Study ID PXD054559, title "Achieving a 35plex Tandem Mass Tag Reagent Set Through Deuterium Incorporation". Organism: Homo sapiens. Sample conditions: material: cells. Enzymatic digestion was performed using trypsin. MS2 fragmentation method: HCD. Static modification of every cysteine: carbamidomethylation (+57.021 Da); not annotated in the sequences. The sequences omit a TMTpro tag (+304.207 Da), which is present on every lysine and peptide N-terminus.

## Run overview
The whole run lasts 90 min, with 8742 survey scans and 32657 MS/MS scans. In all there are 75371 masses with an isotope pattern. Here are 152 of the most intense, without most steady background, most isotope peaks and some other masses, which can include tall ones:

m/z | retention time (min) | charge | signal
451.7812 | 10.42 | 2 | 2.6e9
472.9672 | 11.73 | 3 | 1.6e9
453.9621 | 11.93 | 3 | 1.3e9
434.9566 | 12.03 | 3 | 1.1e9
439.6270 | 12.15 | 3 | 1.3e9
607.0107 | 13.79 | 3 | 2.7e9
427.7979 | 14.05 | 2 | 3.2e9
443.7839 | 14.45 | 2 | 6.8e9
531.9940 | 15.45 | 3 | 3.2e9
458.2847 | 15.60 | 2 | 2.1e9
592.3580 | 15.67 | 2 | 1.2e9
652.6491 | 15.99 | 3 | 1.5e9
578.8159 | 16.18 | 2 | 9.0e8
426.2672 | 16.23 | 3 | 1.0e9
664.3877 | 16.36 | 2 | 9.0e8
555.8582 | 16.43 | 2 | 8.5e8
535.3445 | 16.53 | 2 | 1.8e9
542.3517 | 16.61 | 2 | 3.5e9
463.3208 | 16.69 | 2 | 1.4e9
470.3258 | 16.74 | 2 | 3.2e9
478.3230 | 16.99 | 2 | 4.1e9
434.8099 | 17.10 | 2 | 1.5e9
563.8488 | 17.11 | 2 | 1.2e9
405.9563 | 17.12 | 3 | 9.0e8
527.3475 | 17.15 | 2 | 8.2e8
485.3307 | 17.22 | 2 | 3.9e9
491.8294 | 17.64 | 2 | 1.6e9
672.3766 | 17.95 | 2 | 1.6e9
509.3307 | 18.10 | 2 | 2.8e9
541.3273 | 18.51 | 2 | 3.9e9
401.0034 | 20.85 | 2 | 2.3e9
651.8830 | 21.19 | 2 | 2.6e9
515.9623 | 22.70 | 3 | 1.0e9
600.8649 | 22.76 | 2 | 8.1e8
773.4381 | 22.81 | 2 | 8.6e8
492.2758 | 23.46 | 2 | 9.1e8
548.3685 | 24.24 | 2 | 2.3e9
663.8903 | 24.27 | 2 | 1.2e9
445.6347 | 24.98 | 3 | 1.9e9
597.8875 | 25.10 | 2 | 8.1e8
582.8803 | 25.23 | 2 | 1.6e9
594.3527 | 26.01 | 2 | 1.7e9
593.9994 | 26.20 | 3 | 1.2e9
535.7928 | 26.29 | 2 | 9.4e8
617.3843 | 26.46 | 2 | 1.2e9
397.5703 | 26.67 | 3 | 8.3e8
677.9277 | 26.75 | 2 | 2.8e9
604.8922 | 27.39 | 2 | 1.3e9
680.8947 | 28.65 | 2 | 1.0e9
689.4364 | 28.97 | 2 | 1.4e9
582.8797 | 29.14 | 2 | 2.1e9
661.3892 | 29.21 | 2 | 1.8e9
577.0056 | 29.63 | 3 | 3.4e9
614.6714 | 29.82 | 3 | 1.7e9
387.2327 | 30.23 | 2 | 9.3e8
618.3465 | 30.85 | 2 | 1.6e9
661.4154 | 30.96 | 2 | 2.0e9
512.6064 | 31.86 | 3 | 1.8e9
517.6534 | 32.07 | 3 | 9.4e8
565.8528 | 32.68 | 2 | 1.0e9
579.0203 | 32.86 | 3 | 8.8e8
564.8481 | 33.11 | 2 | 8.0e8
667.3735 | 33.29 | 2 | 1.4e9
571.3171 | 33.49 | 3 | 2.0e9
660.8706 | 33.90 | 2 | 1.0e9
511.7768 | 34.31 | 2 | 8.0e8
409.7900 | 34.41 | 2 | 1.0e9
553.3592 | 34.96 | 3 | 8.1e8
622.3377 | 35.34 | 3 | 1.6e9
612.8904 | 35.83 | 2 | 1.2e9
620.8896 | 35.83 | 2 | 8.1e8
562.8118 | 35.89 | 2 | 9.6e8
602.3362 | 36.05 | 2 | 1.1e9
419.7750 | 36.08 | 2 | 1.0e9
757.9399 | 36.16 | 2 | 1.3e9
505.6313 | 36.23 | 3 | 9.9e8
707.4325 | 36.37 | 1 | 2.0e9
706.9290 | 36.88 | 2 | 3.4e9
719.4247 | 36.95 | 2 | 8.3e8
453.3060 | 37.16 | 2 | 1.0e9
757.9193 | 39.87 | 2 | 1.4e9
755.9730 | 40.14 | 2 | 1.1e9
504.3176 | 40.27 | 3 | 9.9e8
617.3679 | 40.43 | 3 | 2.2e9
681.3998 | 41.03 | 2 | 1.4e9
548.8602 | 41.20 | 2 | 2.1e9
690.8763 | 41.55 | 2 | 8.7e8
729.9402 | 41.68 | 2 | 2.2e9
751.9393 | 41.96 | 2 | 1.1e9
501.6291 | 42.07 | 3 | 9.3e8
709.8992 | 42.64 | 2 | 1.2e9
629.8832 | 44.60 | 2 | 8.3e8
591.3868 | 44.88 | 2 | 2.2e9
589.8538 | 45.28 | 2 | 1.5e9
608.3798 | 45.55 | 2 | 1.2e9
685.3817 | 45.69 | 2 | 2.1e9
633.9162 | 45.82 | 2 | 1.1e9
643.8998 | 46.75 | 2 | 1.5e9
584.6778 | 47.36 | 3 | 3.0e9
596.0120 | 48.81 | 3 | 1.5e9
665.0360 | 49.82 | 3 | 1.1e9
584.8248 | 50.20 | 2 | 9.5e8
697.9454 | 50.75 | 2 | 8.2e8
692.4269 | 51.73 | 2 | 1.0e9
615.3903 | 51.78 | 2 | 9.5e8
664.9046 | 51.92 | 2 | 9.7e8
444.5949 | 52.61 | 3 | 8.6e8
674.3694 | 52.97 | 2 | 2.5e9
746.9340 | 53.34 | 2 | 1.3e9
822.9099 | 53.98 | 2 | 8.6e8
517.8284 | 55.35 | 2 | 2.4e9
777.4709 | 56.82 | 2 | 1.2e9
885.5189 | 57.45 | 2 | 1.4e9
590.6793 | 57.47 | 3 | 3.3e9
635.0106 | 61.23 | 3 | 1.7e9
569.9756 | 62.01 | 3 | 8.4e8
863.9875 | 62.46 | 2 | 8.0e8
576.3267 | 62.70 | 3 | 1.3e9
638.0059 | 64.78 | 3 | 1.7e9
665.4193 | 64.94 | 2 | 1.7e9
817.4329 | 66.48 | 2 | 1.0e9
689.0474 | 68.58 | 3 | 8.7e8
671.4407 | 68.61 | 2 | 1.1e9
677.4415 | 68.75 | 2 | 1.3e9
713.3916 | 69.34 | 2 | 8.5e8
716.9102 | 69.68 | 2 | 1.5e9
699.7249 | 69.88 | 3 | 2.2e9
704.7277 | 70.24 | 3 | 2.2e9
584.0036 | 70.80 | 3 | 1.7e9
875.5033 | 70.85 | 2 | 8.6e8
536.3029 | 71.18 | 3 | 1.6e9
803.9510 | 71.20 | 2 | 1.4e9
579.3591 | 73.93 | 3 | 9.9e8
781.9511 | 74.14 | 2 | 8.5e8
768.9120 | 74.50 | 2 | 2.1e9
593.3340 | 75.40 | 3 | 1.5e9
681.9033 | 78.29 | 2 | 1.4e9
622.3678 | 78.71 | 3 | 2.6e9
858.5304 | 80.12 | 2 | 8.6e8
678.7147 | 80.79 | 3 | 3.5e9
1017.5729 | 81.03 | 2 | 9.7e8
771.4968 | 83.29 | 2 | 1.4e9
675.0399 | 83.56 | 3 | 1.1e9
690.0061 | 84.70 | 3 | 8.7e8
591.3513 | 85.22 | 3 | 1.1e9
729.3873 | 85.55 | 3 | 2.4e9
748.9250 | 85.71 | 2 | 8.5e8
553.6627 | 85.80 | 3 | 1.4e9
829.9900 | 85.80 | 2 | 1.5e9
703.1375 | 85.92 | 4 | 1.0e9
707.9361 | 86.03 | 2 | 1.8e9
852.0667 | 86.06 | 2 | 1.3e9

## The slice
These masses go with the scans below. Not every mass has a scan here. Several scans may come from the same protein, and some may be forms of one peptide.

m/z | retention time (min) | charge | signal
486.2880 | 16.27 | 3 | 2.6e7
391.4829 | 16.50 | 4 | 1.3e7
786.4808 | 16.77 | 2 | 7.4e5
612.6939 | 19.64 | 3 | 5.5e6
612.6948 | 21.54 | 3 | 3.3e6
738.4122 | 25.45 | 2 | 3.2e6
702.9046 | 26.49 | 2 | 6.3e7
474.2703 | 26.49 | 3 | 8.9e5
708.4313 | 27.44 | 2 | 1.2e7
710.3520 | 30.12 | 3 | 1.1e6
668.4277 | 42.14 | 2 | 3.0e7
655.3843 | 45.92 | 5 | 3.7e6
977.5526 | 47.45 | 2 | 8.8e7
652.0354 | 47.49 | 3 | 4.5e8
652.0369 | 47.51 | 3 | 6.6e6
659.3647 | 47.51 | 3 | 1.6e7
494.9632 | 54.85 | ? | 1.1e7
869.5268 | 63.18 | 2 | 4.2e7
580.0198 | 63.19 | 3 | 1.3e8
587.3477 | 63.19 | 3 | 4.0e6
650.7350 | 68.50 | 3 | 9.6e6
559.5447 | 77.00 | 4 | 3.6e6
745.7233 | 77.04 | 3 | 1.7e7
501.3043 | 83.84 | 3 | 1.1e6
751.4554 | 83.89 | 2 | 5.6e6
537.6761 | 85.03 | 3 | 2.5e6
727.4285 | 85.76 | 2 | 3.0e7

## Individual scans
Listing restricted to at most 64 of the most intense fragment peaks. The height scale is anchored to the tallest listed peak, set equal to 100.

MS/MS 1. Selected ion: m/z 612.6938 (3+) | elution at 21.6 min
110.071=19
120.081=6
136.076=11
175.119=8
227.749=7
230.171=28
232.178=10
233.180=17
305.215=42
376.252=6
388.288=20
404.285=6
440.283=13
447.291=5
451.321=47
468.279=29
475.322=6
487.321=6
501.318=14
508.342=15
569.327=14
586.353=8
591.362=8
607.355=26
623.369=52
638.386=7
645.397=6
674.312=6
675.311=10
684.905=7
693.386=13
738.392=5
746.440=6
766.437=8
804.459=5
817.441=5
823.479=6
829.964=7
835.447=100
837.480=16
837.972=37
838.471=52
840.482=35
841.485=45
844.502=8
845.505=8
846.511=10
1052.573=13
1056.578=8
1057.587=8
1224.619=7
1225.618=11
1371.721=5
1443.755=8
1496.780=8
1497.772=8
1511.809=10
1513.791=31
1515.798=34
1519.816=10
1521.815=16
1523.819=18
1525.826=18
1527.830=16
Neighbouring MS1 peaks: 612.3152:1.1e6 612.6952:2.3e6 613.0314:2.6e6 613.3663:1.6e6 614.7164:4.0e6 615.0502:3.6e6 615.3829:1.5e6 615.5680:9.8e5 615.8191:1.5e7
Peak labels:
451.32 y1 +K
623.37 y3 +GD
738.39 y4 +N[Deamidated]
835.45 y5 +P
684.91 y7++ +TK
468.28 b1 +Y
569.33 b2 +T
501.32 b3++ +K
607.36 b5++ +PN[Deamidated]
693.39 b7++ +GD
817.44 y5-H2O
440.28 a1
746.44 internal-TKPN[Deamidated]
136.08 imm. Y
305.22 tag ion
Candidate sequences:
- YTKPN[Deamidated]GDK: high
Protein: Protein O-GlcNAcase (OGA, O60502)

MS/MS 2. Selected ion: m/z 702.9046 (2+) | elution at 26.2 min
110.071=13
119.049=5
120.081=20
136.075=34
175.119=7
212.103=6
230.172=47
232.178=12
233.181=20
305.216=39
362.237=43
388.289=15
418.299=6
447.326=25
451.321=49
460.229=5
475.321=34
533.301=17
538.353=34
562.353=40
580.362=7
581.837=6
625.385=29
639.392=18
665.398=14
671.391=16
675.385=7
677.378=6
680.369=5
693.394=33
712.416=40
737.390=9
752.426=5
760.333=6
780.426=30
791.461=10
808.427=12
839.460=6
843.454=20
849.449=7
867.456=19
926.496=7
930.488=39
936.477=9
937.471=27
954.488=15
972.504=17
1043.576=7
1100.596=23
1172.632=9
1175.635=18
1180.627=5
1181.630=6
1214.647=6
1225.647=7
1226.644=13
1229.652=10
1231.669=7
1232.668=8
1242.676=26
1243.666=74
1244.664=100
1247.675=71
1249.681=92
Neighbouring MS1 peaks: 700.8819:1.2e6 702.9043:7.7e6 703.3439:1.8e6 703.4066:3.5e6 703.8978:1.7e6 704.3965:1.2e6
Peak labels:
451.32 y1 +K
538.35 y2 +S
625.39 y3 +S
712.42 y4 +S
843.45 y5 +M
930.49 y6 +S
1043.58 y7 +I
362.24 b1 +G
475.32 b2 +I
562.35 b3 +S
693.39 b4 +M
780.43 b5 +S
867.46 b6 +S
954.49 b7 +S
675.39 b4-H2O
849.45 b6-H2O
936.48 b7-H2O
447.33 a2
665.40 a4
752.43 a5
839.46 a6
926.50 a7
305.22 tag ion
Candidate sequences:
- GISMSSSK: high
Protein: Talin-1 (TLN1, Q9Y490)

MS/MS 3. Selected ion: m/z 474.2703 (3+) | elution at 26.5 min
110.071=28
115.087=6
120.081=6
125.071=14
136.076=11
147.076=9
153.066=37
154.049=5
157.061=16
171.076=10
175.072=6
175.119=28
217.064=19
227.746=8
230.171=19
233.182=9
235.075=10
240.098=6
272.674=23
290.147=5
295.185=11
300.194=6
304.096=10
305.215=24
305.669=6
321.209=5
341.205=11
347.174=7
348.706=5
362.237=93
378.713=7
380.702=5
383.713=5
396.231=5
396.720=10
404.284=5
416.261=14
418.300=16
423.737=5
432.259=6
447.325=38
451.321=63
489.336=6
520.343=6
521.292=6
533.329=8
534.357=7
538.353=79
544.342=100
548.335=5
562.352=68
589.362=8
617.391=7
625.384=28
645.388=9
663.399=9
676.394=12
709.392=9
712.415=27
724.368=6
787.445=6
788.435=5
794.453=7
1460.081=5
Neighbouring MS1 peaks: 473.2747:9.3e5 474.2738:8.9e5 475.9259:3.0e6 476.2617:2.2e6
Against scan 2, the neutral mass is about 15.99 Da heavier. Shared peaks include scan 2's b1, b3, y1, y2, y3 and y4. Shifted by that mass: that scan's b4 to 709.39.
Peak labels:
451.32 y1 +K
538.35 y2 +S
625.38 y3 +S
712.42 y4 +S
362.24 b1 +G
562.35 b3 +IS
709.39 b4 +M[Oxidation]
520.34 y2-H2O
544.34 b3-H2O
645.39 b4-CH4SO
447.33 a2
534.36 a3
147.08 internal-SS-CO
157.06 internal-SS-H2O
175.07 internal-SS
217.06 internal-SM[Oxidation]-H2O
235.08 internal-SM[Oxidation]
305.22 tag ion
Candidate sequences:
- GISM[Oxidation]SSSK: high
Protein: Talin-1 (TLN1, Q9Y490)

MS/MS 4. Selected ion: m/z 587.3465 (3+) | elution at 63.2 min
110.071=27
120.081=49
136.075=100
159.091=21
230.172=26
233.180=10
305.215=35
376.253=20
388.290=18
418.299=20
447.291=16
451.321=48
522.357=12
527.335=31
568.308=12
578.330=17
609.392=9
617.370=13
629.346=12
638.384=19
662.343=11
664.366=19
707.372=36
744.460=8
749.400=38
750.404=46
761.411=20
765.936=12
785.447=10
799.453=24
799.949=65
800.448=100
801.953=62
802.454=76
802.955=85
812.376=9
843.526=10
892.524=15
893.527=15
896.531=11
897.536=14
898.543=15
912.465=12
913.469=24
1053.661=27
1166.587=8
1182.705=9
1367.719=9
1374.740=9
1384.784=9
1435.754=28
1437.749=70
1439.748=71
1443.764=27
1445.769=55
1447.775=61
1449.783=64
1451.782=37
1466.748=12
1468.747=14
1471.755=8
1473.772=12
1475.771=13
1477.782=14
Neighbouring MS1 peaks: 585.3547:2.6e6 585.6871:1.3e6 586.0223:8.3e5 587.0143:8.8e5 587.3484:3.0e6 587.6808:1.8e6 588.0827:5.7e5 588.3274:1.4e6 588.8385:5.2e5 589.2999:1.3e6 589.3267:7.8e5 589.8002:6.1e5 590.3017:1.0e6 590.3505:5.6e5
Peak labels: none made
Candidate sequences: unknown

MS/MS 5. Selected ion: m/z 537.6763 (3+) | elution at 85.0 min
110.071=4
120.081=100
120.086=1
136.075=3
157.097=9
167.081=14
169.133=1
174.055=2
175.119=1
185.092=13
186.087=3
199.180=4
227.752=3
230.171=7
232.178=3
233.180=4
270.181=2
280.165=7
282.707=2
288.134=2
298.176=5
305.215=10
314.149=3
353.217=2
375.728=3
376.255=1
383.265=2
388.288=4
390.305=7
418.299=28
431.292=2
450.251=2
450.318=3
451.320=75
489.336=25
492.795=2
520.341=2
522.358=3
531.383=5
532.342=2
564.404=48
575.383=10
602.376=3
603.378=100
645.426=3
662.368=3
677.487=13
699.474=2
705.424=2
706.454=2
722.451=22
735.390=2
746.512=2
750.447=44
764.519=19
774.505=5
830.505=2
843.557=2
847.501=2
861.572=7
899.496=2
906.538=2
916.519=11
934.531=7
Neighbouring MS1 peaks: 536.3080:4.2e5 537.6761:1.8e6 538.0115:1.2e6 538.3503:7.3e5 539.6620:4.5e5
Peak labels:
451.32 y1 +K
564.40 y2 +I
282.71 y2++
677.49 y3 +L
764.52 y4 +S
861.57 y5 +P
431.29 y5++
418.30 b1 +L
489.34 b2 +A
603.38 b3 +N
750.45 b4 +F
847.50 b5 +P
934.53 b6 +S
746.51 y4-H2O
843.56 y5-H2O
916.52 b6-H2O
390.31 a1
575.38 a3
722.45 a4
906.54 a6
157.10 internal-PS-CO
167.08 internal-PS-H2O
185.09 internal-PS
186.09 internal-AN
280.17 internal-PSL-H2O
298.18 internal-PSL
120.08 imm. F
305.22 tag ion
Candidate sequences:
- LANFPSLIK: high
Protein: Protein O-GlcNAcase (OGA, O60502)

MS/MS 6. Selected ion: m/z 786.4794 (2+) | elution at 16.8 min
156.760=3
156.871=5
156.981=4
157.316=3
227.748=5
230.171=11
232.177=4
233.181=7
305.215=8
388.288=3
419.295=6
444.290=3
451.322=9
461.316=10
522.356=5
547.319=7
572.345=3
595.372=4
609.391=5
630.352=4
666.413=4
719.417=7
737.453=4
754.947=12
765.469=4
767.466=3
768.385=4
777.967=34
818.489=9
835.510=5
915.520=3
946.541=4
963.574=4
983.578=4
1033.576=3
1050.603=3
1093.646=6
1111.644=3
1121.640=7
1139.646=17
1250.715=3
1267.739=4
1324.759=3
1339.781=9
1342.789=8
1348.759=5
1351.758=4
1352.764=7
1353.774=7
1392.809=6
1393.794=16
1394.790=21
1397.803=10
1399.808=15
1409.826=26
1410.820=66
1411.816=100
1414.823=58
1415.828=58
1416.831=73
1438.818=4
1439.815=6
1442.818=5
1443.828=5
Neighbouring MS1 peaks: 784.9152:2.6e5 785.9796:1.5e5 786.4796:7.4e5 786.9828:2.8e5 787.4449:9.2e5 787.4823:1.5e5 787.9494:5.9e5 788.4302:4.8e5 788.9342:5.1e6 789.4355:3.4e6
Peak labels:
451.32 y1 +K
522.36 y2 +A
609.39 y3 +S
737.45 y4 +Q
983.58 y6 +FV
1111.64 y7 +Q
461.32 b1 +R
835.51 b4 +QFV
963.57 b5 +Q
1050.60 b6 +S
1121.64 b7 +A
1093.65 y7-H2O
547.32 y7-H2O++
572.35 b2-NH3
719.42 b3-NH3
818.49 b4-NH3
946.54 b5-NH3
1033.58 b6-NH3
777.97 prec-NH3++
305.22 tag ion
Candidate sequences:
- RQFVQSAK: high
Protein: Talin-1 (TLN1, Q9Y490)

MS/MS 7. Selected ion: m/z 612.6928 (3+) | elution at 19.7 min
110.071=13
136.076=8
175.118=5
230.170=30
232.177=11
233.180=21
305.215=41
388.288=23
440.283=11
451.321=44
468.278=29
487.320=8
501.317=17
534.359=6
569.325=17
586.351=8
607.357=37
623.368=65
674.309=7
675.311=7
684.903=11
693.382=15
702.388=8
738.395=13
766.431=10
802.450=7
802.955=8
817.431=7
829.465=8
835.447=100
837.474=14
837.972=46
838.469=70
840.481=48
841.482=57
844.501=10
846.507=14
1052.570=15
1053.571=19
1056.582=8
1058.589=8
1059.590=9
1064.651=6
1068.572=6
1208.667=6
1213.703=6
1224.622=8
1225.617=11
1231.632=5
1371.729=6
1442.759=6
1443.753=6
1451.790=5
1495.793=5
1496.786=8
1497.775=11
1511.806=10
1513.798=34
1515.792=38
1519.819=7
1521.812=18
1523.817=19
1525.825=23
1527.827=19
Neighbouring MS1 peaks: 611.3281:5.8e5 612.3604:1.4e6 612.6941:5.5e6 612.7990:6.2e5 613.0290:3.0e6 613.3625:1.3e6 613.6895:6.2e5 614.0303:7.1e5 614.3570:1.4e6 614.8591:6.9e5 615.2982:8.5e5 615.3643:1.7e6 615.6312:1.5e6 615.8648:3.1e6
The same precursor as scan 1, but 2 min earlier. Recurring here: scan 1's b3++, b5++, b7++, y1, y3, y4, y5 and y7++.
Peak labels:
451.32 y1 +K
623.37 y3 +GD
738.40 y4 +N[Deamidated]
835.45 y5 +P
684.90 y7++ +TK
468.28 b1 +Y
569.33 b2 +T
501.32 b3++ +K
1213.70 b5 +PN[Deamidated]
607.36 b5++
693.38 b7++ +GD
817.43 y5-H2O
440.28 a1
136.08 imm. Y
305.22 tag ion
Candidate sequences:
- YTKPN[Deamidated]GDK: high
Protein: Protein O-GlcNAcase (OGA, O60502)

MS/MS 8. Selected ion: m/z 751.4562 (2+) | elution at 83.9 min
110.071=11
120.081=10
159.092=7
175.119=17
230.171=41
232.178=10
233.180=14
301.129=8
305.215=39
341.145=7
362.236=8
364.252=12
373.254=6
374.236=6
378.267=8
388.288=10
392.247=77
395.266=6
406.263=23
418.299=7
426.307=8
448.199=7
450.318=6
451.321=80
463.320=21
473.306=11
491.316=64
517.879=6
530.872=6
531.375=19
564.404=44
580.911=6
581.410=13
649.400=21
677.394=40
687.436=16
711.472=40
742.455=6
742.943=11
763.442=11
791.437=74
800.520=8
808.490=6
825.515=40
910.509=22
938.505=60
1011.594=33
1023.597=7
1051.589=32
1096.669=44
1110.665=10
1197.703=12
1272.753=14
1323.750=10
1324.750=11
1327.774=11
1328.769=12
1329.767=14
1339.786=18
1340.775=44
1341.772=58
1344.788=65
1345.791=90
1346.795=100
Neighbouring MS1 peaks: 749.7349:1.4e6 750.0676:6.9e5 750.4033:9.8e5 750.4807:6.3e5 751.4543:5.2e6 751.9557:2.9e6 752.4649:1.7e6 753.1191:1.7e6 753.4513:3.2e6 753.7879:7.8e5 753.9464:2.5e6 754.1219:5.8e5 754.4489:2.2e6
Peak labels:
451.32 y1 +K
564.40 y2 +L
711.47 y3 +F
825.52 y4 +N
1011.59 y5 +W
1110.67 y6 +V
392.25 b1 +S
491.32 b2 +V
677.39 b3 +W
791.44 b4 +N
938.51 b5 +F
1051.59 b6 +L
808.49 y4-NH3
473.31 b2-H2O
364.25 a1
463.32 a2
649.40 a3
763.44 a4
910.51 a5
1023.60 a6
742.46 prec-H2O++
742.94 prec-NH3++
301.13 internal-WN
448.20 internal-WNF
120.08 imm. F
159.09 imm. W
305.22 tag ion
Candidate sequences:
- SVWNFLK: high
Protein: Peroxisomal biogenesis factor 3 (PEX3, P56589)
Likely co-fragmented peptide: TPAILISEVVR, 2+, precursor 751.47. Ions: y1 175.12, y3 373.25, b4 687.44, b5 800.52, y10 1096.67

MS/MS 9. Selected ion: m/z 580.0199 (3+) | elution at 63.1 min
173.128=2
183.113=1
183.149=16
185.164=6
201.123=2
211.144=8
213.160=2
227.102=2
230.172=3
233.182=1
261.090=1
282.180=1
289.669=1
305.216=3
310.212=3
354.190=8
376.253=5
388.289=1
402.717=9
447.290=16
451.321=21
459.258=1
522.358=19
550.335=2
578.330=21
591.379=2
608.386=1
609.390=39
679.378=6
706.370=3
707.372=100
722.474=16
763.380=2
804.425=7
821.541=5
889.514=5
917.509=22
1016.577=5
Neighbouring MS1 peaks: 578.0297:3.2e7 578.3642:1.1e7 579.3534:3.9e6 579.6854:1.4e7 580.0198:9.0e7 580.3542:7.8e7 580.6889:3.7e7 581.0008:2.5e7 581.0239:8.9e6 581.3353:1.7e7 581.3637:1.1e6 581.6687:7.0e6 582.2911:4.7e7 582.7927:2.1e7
Peak labels:
451.32 y1 +K
522.36 y2 +A
609.39 y3 +S
722.47 y4 +I
821.54 y5 +V
376.25 b1 +A
447.29 b2 +A
578.33 b3 +M
707.37 b4 +E
804.43 b5 +P
917.51 b6 +I
1016.58 b7 +V
591.38 y3-H2O
550.34 a3
679.38 a4
889.51 a6
173.13 internal-IS-CO
183.11 internal-IS-H2O
183.15 internal-PI-CO
185.16 internal-IV-CO
201.12 internal-IS
211.14 internal-PI
213.16 internal-IV
227.10 internal-EP
261.09 internal-ME
310.21 internal-PIV
305.22 tag ion
Candidate sequences:
- AAMEPIVISAK: high
Protein: Talin-1 (TLN1, Q9Y490)

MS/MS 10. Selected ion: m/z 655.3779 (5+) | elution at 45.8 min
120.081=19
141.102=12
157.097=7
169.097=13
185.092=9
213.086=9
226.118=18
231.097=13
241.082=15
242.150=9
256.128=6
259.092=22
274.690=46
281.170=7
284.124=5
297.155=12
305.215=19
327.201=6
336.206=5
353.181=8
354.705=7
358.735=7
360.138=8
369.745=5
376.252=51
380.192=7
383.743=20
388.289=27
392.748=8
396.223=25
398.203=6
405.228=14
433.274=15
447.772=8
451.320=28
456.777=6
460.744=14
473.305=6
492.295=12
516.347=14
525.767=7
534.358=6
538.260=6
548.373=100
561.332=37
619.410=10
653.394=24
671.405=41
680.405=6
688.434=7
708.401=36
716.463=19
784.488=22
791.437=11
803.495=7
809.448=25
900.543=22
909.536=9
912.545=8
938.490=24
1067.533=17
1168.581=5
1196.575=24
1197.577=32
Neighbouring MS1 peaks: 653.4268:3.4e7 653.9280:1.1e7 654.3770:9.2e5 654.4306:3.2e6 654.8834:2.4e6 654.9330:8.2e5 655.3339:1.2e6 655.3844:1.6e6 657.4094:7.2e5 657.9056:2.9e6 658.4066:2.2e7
Peak labels:
451.32 y1 +K
548.37 y2 +P
274.69 y2++
619.41 y3 +A
716.46 y4 +P
358.74 y4++
803.50 y5 +S
900.54 y6 +P
376.25 b1 +A
473.31 b2 +P
671.41 b4 +PT
784.49 b5 +L
912.55 b6 +Q
909.54 b12++
653.39 b4-H2O
256.13 internal-SAP
297.16 internal-PQA
353.18 internal-APSP
398.20 internal-PQAT
305.22 tag ion
Candidate sequences:
- APPTLQAETATKPQATSAPSPAPK: high
Protein: Nuclear envelope pore membrane protein POM 121 (POM121, Q96HA1) (or a close relative)

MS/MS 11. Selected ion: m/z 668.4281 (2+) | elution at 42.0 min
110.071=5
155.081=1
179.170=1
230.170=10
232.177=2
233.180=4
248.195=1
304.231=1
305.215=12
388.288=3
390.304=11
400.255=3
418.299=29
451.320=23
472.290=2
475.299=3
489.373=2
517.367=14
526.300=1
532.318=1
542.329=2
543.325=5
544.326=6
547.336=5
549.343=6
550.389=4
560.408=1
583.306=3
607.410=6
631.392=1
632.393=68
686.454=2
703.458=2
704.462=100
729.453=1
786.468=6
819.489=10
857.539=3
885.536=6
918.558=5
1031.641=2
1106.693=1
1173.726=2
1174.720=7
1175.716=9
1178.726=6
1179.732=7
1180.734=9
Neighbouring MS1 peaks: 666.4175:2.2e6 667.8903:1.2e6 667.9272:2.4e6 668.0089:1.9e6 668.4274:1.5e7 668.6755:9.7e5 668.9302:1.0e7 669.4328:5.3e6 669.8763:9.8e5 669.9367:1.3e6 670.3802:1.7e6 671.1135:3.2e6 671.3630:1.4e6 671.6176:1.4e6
Peak labels:
451.32 y1 +K
550.39 y2 +V
607.41 y3 +G
704.46 y4 +P
819.49 y5 +D
918.56 y6 +V
418.30 b1 +L
517.37 b2 +V
632.39 b3 +D
729.45 b4 +P
786.47 b5 +G
885.54 b6 +V
686.45 y4-H2O
390.30 a1
489.37 a2
857.54 a6
155.08 internal-PG
305.22 tag ion
Candidate sequences:
- LVDPGVK: high
Protein: Signal recognition particle subunit SRP54 (SRP54, P61011)

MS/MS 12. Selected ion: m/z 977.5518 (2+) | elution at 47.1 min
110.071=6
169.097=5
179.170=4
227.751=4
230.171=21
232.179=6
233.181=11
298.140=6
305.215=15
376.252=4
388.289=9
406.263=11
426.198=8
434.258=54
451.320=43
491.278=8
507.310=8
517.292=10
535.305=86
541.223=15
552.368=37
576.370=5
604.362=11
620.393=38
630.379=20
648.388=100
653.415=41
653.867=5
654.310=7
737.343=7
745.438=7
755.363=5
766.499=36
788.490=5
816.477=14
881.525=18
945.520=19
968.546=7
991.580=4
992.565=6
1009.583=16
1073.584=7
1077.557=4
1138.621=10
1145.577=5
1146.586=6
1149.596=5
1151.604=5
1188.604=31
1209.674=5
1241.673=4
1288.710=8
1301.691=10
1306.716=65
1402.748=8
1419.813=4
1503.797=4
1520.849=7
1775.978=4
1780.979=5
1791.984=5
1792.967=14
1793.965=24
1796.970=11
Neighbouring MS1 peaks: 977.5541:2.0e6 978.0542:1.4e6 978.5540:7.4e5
Peak labels:
451.32 y1 +K
552.37 y2 +T
653.42 y3 +T
766.50 y4 +L
881.53 y5 +D
1009.58 y6 +Q
1138.62 y7 +E
1209.67 y8 +A
1306.72 y9 +P
653.87 y9++
1419.81 y10 +L
1520.85 y11 +T
434.26 b1 +E
535.31 b2 +T
648.39 b3 +L
745.44 b4 +P
816.48 b5 +A
945.52 b6 +E
1073.58 b7 +Q
1188.60 b8 +D
1301.69 b9 +L
1402.75 b10 +T
1503.80 b11 +T
991.58 y6-H2O
992.57 y6-NH3
1288.71 y9-H2O
517.29 b2-H2O
630.38 b3-H2O
406.26 a1
507.31 a2
620.39 a3
968.55 prec-H2O++
169.10 internal-PA
298.14 internal-PAE
426.20 internal-PAEQ
541.22 internal-PAEQD
654.31 internal-PAEQDL
305.22 tag ion
Candidate sequences:
- ETLPAEQDLTTK: high
Protein: Proteasome subunit alpha type-1 (PSMA1, P25786)

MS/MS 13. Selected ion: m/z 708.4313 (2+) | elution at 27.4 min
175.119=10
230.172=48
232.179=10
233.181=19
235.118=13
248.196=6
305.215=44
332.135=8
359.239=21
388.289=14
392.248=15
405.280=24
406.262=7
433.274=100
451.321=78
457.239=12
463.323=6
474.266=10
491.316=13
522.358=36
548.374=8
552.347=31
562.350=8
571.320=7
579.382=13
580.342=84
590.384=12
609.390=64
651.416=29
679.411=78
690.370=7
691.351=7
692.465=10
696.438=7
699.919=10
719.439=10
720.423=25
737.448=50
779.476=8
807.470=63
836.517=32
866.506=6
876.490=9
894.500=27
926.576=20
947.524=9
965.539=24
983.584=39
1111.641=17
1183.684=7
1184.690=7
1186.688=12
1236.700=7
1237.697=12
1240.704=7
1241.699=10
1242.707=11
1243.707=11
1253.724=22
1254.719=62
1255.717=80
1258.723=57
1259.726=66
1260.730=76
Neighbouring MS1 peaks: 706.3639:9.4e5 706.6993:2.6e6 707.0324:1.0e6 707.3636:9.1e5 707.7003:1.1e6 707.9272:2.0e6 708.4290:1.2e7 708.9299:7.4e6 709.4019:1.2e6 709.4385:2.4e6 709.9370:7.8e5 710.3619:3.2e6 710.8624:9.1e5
Compared with scan 6, this peptide measures about 156.10 Da lighter. Recurring here: that scan's y1, y2, y3, y4 and y6. Moved by the same mass: scan 6's b4 to 679.41 (b3 here), b5 to 807.47 (b4 here), b6 to 894.50 (b5 here), b7 to 965.54 (b6 here).
Peak labels:
451.32 y1 +K
522.36 y2 +A
609.39 y3 +S
737.45 y4 +Q
836.52 y5 +V
983.58 y6 +F
433.27 b1 +Q
580.34 b2 +F
679.41 b3 +V
807.47 b4 +Q
894.50 b5 +S
965.54 b6 +A
719.44 y4-H2O
720.42 y4-NH3
876.49 b5-H2O
947.52 b6-H2O
405.28 a1
552.35 a2
651.42 a3
779.48 a4
866.51 a5
699.92 prec-NH3++
305.22 tag ion
Candidate sequences:
- QFVQSAK: high
Protein: Talin-1 (TLN1, Q9Y490)

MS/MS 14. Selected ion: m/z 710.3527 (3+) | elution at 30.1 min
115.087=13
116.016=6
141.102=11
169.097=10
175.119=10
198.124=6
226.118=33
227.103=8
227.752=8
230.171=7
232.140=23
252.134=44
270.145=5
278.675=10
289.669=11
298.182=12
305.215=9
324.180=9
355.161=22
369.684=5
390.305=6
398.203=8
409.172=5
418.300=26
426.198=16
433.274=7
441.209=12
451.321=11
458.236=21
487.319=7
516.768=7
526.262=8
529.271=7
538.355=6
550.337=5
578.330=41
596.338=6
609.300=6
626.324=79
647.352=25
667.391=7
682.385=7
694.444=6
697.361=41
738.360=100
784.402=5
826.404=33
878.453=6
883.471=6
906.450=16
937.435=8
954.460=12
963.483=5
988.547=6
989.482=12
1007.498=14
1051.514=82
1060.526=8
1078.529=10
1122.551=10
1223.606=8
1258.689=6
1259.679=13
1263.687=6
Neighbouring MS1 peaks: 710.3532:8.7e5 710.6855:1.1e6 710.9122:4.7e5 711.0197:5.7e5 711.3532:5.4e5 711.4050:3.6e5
Peak labels:
175.12 y1 +R
232.14 y2 +G
458.24 y4 +PE
529.27 y5 +A
626.32 y6 +P
697.36 y7 +A
826.40 y8 +E
954.46 y9 +Q
1051.51 y10 +P
526.26 y10++
1122.55 y11 +A
1223.61 y12 +T
418.30 b1 +L
578.33 b2 +C
738.36 b3 +C
906.45 b5 +PA
1007.50 b6 +T
1078.53 b7 +A
441.21 y4-NH3
609.30 y6-NH3
937.44 y9-NH3
989.48 b6-H2O
1060.53 b7-H2O
390.31 a1
550.34 a2
878.45 a5
141.10 internal-PA-CO
169.10 internal-PA
198.12 internal-PQ-CO
226.12 internal-PQ
227.10 internal-PE
252.13 internal-PAT-H2O
270.15 internal-PAT
355.16 internal-PQE
398.20 internal-TAPQ
426.20 internal-APQE
305.22 tag ion
Candidate sequences:
- LCCPATAPQEAPAPEGR: high
Protein: Zinc finger protein 428 (ZNF428, Q96B54)
Likely co-fragmented peptide: QYMGVSK, 2+, precursor 710.91. Ions: y1 451.32, y2 538.36, b2 596.34, y4 694.44, b4 784.40, b5 883.47, y6 988.55

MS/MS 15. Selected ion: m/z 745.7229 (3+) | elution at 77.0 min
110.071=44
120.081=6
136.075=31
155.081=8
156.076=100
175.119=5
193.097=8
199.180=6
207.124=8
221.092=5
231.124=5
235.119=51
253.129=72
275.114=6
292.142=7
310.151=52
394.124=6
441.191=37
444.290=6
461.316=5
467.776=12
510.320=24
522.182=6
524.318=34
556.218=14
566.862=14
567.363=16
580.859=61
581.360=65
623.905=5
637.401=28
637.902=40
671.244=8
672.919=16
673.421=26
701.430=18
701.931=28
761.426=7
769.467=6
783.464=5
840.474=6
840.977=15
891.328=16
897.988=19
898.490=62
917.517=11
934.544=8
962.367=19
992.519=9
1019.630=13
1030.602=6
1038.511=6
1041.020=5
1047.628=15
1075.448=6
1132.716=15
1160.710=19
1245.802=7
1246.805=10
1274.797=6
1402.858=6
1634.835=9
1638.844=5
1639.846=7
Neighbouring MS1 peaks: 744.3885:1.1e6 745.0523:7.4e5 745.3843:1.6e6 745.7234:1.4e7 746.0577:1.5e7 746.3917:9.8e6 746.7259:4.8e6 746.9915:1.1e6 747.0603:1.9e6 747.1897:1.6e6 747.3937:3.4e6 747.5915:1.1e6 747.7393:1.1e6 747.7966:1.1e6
Peak labels:
156.08 y1 +H
253.13 y2 +P
310.15 y3 +G
441.19 y4 +M
556.22 y5 +D
671.24 y6 +D
891.33 y8 +GY
962.37 y9 +A
1075.45 y10 +I
461.32 b1 +R
934.54 b6
467.78 b6++
1047.63 b7 +L
524.32 b7++
1160.71 b8 +L
580.86 b8++
637.40 b9++ +I
672.92 b10++ +A
701.43 b11++ +G
840.47 b13++ +YD
897.99 b14++ +D
235.12 y2-H2O
292.14 y3-H2O
761.43 b4-NH3
917.52 b6-NH3
1030.60 b7-NH3
1019.63 a7
1132.72 a8
155.08 internal-GP
193.10 internal-YG-CO
221.09 internal-YG
394.12 internal-YDD
110.07 imm. H
136.08 imm. Y
581.36 b8++ M+1
637.90 b9++ M+1
673.42 b10++ M+1
701.93 b11++ M+1
Candidate sequences:
- RPYGVGLLIAGYDDMGPH: high
Protein: Proteasome subunit alpha type-1 (PSMA1, P25786)

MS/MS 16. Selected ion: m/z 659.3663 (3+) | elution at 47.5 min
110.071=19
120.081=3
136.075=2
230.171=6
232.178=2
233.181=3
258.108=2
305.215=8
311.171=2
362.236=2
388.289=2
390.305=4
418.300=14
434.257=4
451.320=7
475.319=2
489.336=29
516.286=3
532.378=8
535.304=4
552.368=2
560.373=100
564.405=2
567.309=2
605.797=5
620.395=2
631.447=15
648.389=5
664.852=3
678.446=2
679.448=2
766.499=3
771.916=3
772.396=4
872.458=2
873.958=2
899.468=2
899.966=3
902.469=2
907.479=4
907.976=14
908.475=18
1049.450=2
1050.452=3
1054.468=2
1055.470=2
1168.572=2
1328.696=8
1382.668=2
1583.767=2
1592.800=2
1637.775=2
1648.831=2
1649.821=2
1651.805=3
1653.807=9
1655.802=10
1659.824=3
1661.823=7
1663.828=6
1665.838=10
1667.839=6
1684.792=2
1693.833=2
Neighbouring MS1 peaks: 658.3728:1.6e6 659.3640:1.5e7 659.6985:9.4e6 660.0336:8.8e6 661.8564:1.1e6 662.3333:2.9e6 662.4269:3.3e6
Peak labels:
451.32 y1 +K
552.37 y2 +T
766.50 y4 +LT
516.29 y6++ +QD[Cation:Na]
1328.70 y9 +PAE
664.85 y9++
771.92 y11++ +TL
434.26 b1 +E
535.30 b2 +T
648.39 b3 +L
620.40 a3
305.22 tag ion
Candidate sequences:
- ETLPAEQDLTTK, carrying a sodium ion in place of a proton (+21.982 Da) at an undetermined site: low
Protein: Proteasome subunit alpha type-1 (PSMA1, P25786), if the peptide is right

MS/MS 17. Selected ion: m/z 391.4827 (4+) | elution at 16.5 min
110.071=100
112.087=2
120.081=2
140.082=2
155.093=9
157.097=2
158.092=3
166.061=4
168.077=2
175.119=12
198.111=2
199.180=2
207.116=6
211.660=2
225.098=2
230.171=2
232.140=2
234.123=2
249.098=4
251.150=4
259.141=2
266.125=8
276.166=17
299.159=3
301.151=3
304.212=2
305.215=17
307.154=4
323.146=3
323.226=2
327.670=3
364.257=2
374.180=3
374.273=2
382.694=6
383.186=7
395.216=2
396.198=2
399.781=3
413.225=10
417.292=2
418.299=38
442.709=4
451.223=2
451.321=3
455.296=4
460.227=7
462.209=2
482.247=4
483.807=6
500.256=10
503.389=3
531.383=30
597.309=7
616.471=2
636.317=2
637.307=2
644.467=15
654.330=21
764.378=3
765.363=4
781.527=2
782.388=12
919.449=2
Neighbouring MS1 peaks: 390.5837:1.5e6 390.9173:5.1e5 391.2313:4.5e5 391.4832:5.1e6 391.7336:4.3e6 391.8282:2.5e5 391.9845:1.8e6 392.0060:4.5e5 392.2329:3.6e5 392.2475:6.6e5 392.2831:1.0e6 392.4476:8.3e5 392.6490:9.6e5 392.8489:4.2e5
Peak labels:
175.12 y1 +R
276.17 y2 +T
413.23 y3 +H
207.12 y3++
500.26 y4 +S
597.31 y5 +P
299.16 y5++
654.33 y6 +G
327.67 y6++
782.39 y7 +Q
919.45 y8 +H
460.23 y8++
307.15 y8+++
418.30 b1 +L
531.38 b2 +L
644.47 b3 +I
781.53 b4 +H
455.30 b5++ +Q
483.81 b6++ +G
158.09 y1-NH3
259.14 y2-NH3
395.22 y3-H2O
396.20 y3-NH3
198.11 y3-H2O++
482.25 y4-H2O
636.32 y6-H2O
637.31 y6-NH3
764.38 y7-H2O
765.36 y7-NH3
382.69 y7-H2O++
383.19 y7-NH3++
451.22 y8-H2O++
503.39 a2
616.47 a3
225.10 internal-SH
251.15 internal-IH
266.13 internal-HQ
323.15 internal-HQG
110.07 imm. H
112.09 imm. R-NH3
305.22 tag ion
Candidate sequences:
- LLIHQGPSHTR: high
Protein: Ankyrin repeat and SAM domain-containing protein 1A (ANKS1A, Q92625)

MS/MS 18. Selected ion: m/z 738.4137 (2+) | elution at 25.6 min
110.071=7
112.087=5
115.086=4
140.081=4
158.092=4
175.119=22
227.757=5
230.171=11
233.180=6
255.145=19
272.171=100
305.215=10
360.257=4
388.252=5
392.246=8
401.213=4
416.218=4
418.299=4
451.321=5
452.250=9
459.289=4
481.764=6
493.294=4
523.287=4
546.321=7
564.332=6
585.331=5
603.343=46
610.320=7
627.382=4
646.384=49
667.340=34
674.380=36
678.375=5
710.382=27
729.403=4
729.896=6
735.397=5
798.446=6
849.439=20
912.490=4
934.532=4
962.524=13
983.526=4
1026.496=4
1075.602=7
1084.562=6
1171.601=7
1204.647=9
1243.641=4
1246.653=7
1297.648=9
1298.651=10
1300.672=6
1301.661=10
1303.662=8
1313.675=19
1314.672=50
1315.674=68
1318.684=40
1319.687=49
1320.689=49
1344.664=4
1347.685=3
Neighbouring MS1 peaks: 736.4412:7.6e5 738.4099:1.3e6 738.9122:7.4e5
Peak labels:
175.12 y1 +R
272.17 y2 +P
401.21 y3 +E
627.38 y5 +LL
798.45 y7 +GN
912.49 y8 +N
983.53 y9 +A
392.25 b1 +S
493.29 b2 +T
564.33 b3 +A
678.38 b4 +N
735.40 b5 +G
849.44 b6 +N
962.52 b7 +L
1075.60 b8 +L
1204.65 b9 +E
158.09 y1-NH3
255.15 y2-NH3
546.32 b3-H2O
934.53 a7
729.40 prec-H2O++
729.90 prec-NH3++
112.09 imm. R-NH3
305.22 tag ion
Candidate sequences:
- STANGNLLEPR: high
Protein: Nuclear envelope pore membrane protein POM 121 (POM121, Q96HA1) (or a close relative)

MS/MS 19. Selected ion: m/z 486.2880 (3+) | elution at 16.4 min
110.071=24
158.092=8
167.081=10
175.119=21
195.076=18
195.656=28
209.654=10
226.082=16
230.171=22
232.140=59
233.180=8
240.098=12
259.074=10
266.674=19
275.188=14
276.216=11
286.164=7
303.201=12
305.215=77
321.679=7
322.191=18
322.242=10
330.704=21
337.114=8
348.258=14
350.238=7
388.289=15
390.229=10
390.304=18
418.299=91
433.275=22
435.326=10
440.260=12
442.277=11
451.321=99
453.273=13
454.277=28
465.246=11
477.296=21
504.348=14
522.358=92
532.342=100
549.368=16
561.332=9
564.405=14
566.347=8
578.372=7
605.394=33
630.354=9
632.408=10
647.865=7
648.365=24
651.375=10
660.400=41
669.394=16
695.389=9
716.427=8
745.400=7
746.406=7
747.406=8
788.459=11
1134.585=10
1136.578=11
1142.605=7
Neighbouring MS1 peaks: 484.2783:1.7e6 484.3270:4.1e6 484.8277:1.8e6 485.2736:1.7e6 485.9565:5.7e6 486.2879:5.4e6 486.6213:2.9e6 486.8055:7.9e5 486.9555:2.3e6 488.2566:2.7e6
Peak labels:
451.32 y1 +K
522.36 y2 +A
669.39 y3 +M[Oxidation]
418.30 b1 +L
532.34 b2 +N
660.40 b3 +Q
788.46 b4 +Q
605.39 y3-CH4SO
390.30 a1
504.35 a2
632.41 a3
305.22 tag ion
Candidate sequences:
- LNQQM[Oxidation]AK: high
Protein: Signal recognition particle subunit SRP54 (SRP54, P61011)

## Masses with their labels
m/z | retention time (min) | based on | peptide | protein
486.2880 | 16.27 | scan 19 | LNQQM[Oxidation]AK | SRP54
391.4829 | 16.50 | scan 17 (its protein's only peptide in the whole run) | LLIHQGPSHTR | ANKS1A (rests on one peptide)
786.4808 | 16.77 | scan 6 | RQFVQSAK | TLN1
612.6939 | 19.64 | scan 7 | YTKPN[Deamidated]GDK | OGA
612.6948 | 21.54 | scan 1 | YTKPN[Deamidated]GDK | OGA
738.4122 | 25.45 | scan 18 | STANGNLLEPR | POM121 (or a close relative)
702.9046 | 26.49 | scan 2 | GISMSSSK | TLN1
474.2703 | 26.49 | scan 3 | GISM[Oxidation]SSSK | TLN1
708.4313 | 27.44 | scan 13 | QFVQSAK | TLN1
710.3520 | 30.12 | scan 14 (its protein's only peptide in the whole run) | LCCPATAPQEAPAPEGR | ZNF428 (rests on one peptide)
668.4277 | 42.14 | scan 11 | LVDPGVK | SRP54
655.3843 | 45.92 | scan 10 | APPTLQAETATKPQATSAPSPAPK | POM121 (or a close relative)
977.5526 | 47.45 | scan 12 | ETLPAEQDLTTK | PSMA1
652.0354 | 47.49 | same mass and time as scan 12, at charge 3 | ETLPAEQDLTTK | PSMA1
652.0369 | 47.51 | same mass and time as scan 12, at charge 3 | ETLPAEQDLTTK | PSMA1
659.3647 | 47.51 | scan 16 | ETLPAEQDLTTK + a sodium ion in place of a proton (+21.982 Da) (site open) (only a guess) | PSMA1, if the peptide is right
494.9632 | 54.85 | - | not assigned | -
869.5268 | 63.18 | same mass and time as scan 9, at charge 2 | AAMEPIVISAK | TLN1
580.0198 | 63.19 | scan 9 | AAMEPIVISAK | TLN1
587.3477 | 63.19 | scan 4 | not assigned | -
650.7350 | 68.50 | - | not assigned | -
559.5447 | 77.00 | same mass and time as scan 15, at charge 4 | RPYGVGLLIAGYDDMGPH | PSMA1
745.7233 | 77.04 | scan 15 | RPYGVGLLIAGYDDMGPH | PSMA1
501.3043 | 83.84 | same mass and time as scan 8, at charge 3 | SVWNFLK | PEX3
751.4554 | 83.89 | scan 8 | SVWNFLK | PEX3
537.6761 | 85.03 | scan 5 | LANFPSLIK | OGA
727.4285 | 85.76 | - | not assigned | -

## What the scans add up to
- Scans 1, 5 and 7: 2 peptides of Protein O-GlcNAcase (OGA, O60502). These scans cover residues 805-812 and 836-844 of its 916 residues.
- Scans 2, 3, 6, 9 and 13: 4 peptides of Talin-1 (TLN1, Q9Y490). These scans cover residues 1307-1314, 1523-1530 and 1594-1604 of its 2541 residues.
- Scans 10 and 18: 2 peptides of Nuclear envelope pore membrane protein POM 121 (POM121, Q96HA1). These scans cover residues 113-123 and 678-701 of its 1249 residues. Each could also come from a close relative.
- Scans 11 and 19: 2 peptides of Signal recognition particle subunit SRP54 (SRP54, P61011). These scans cover residues 86-92 and 458-464 of its 504 residues.
- Scans 12 and 15: 2 peptides of Proteasome subunit alpha type-1 (PSMA1, P25786). These scans cover residues 126-143 and 197-208 of its 263 residues. Scan 16 may belong here too.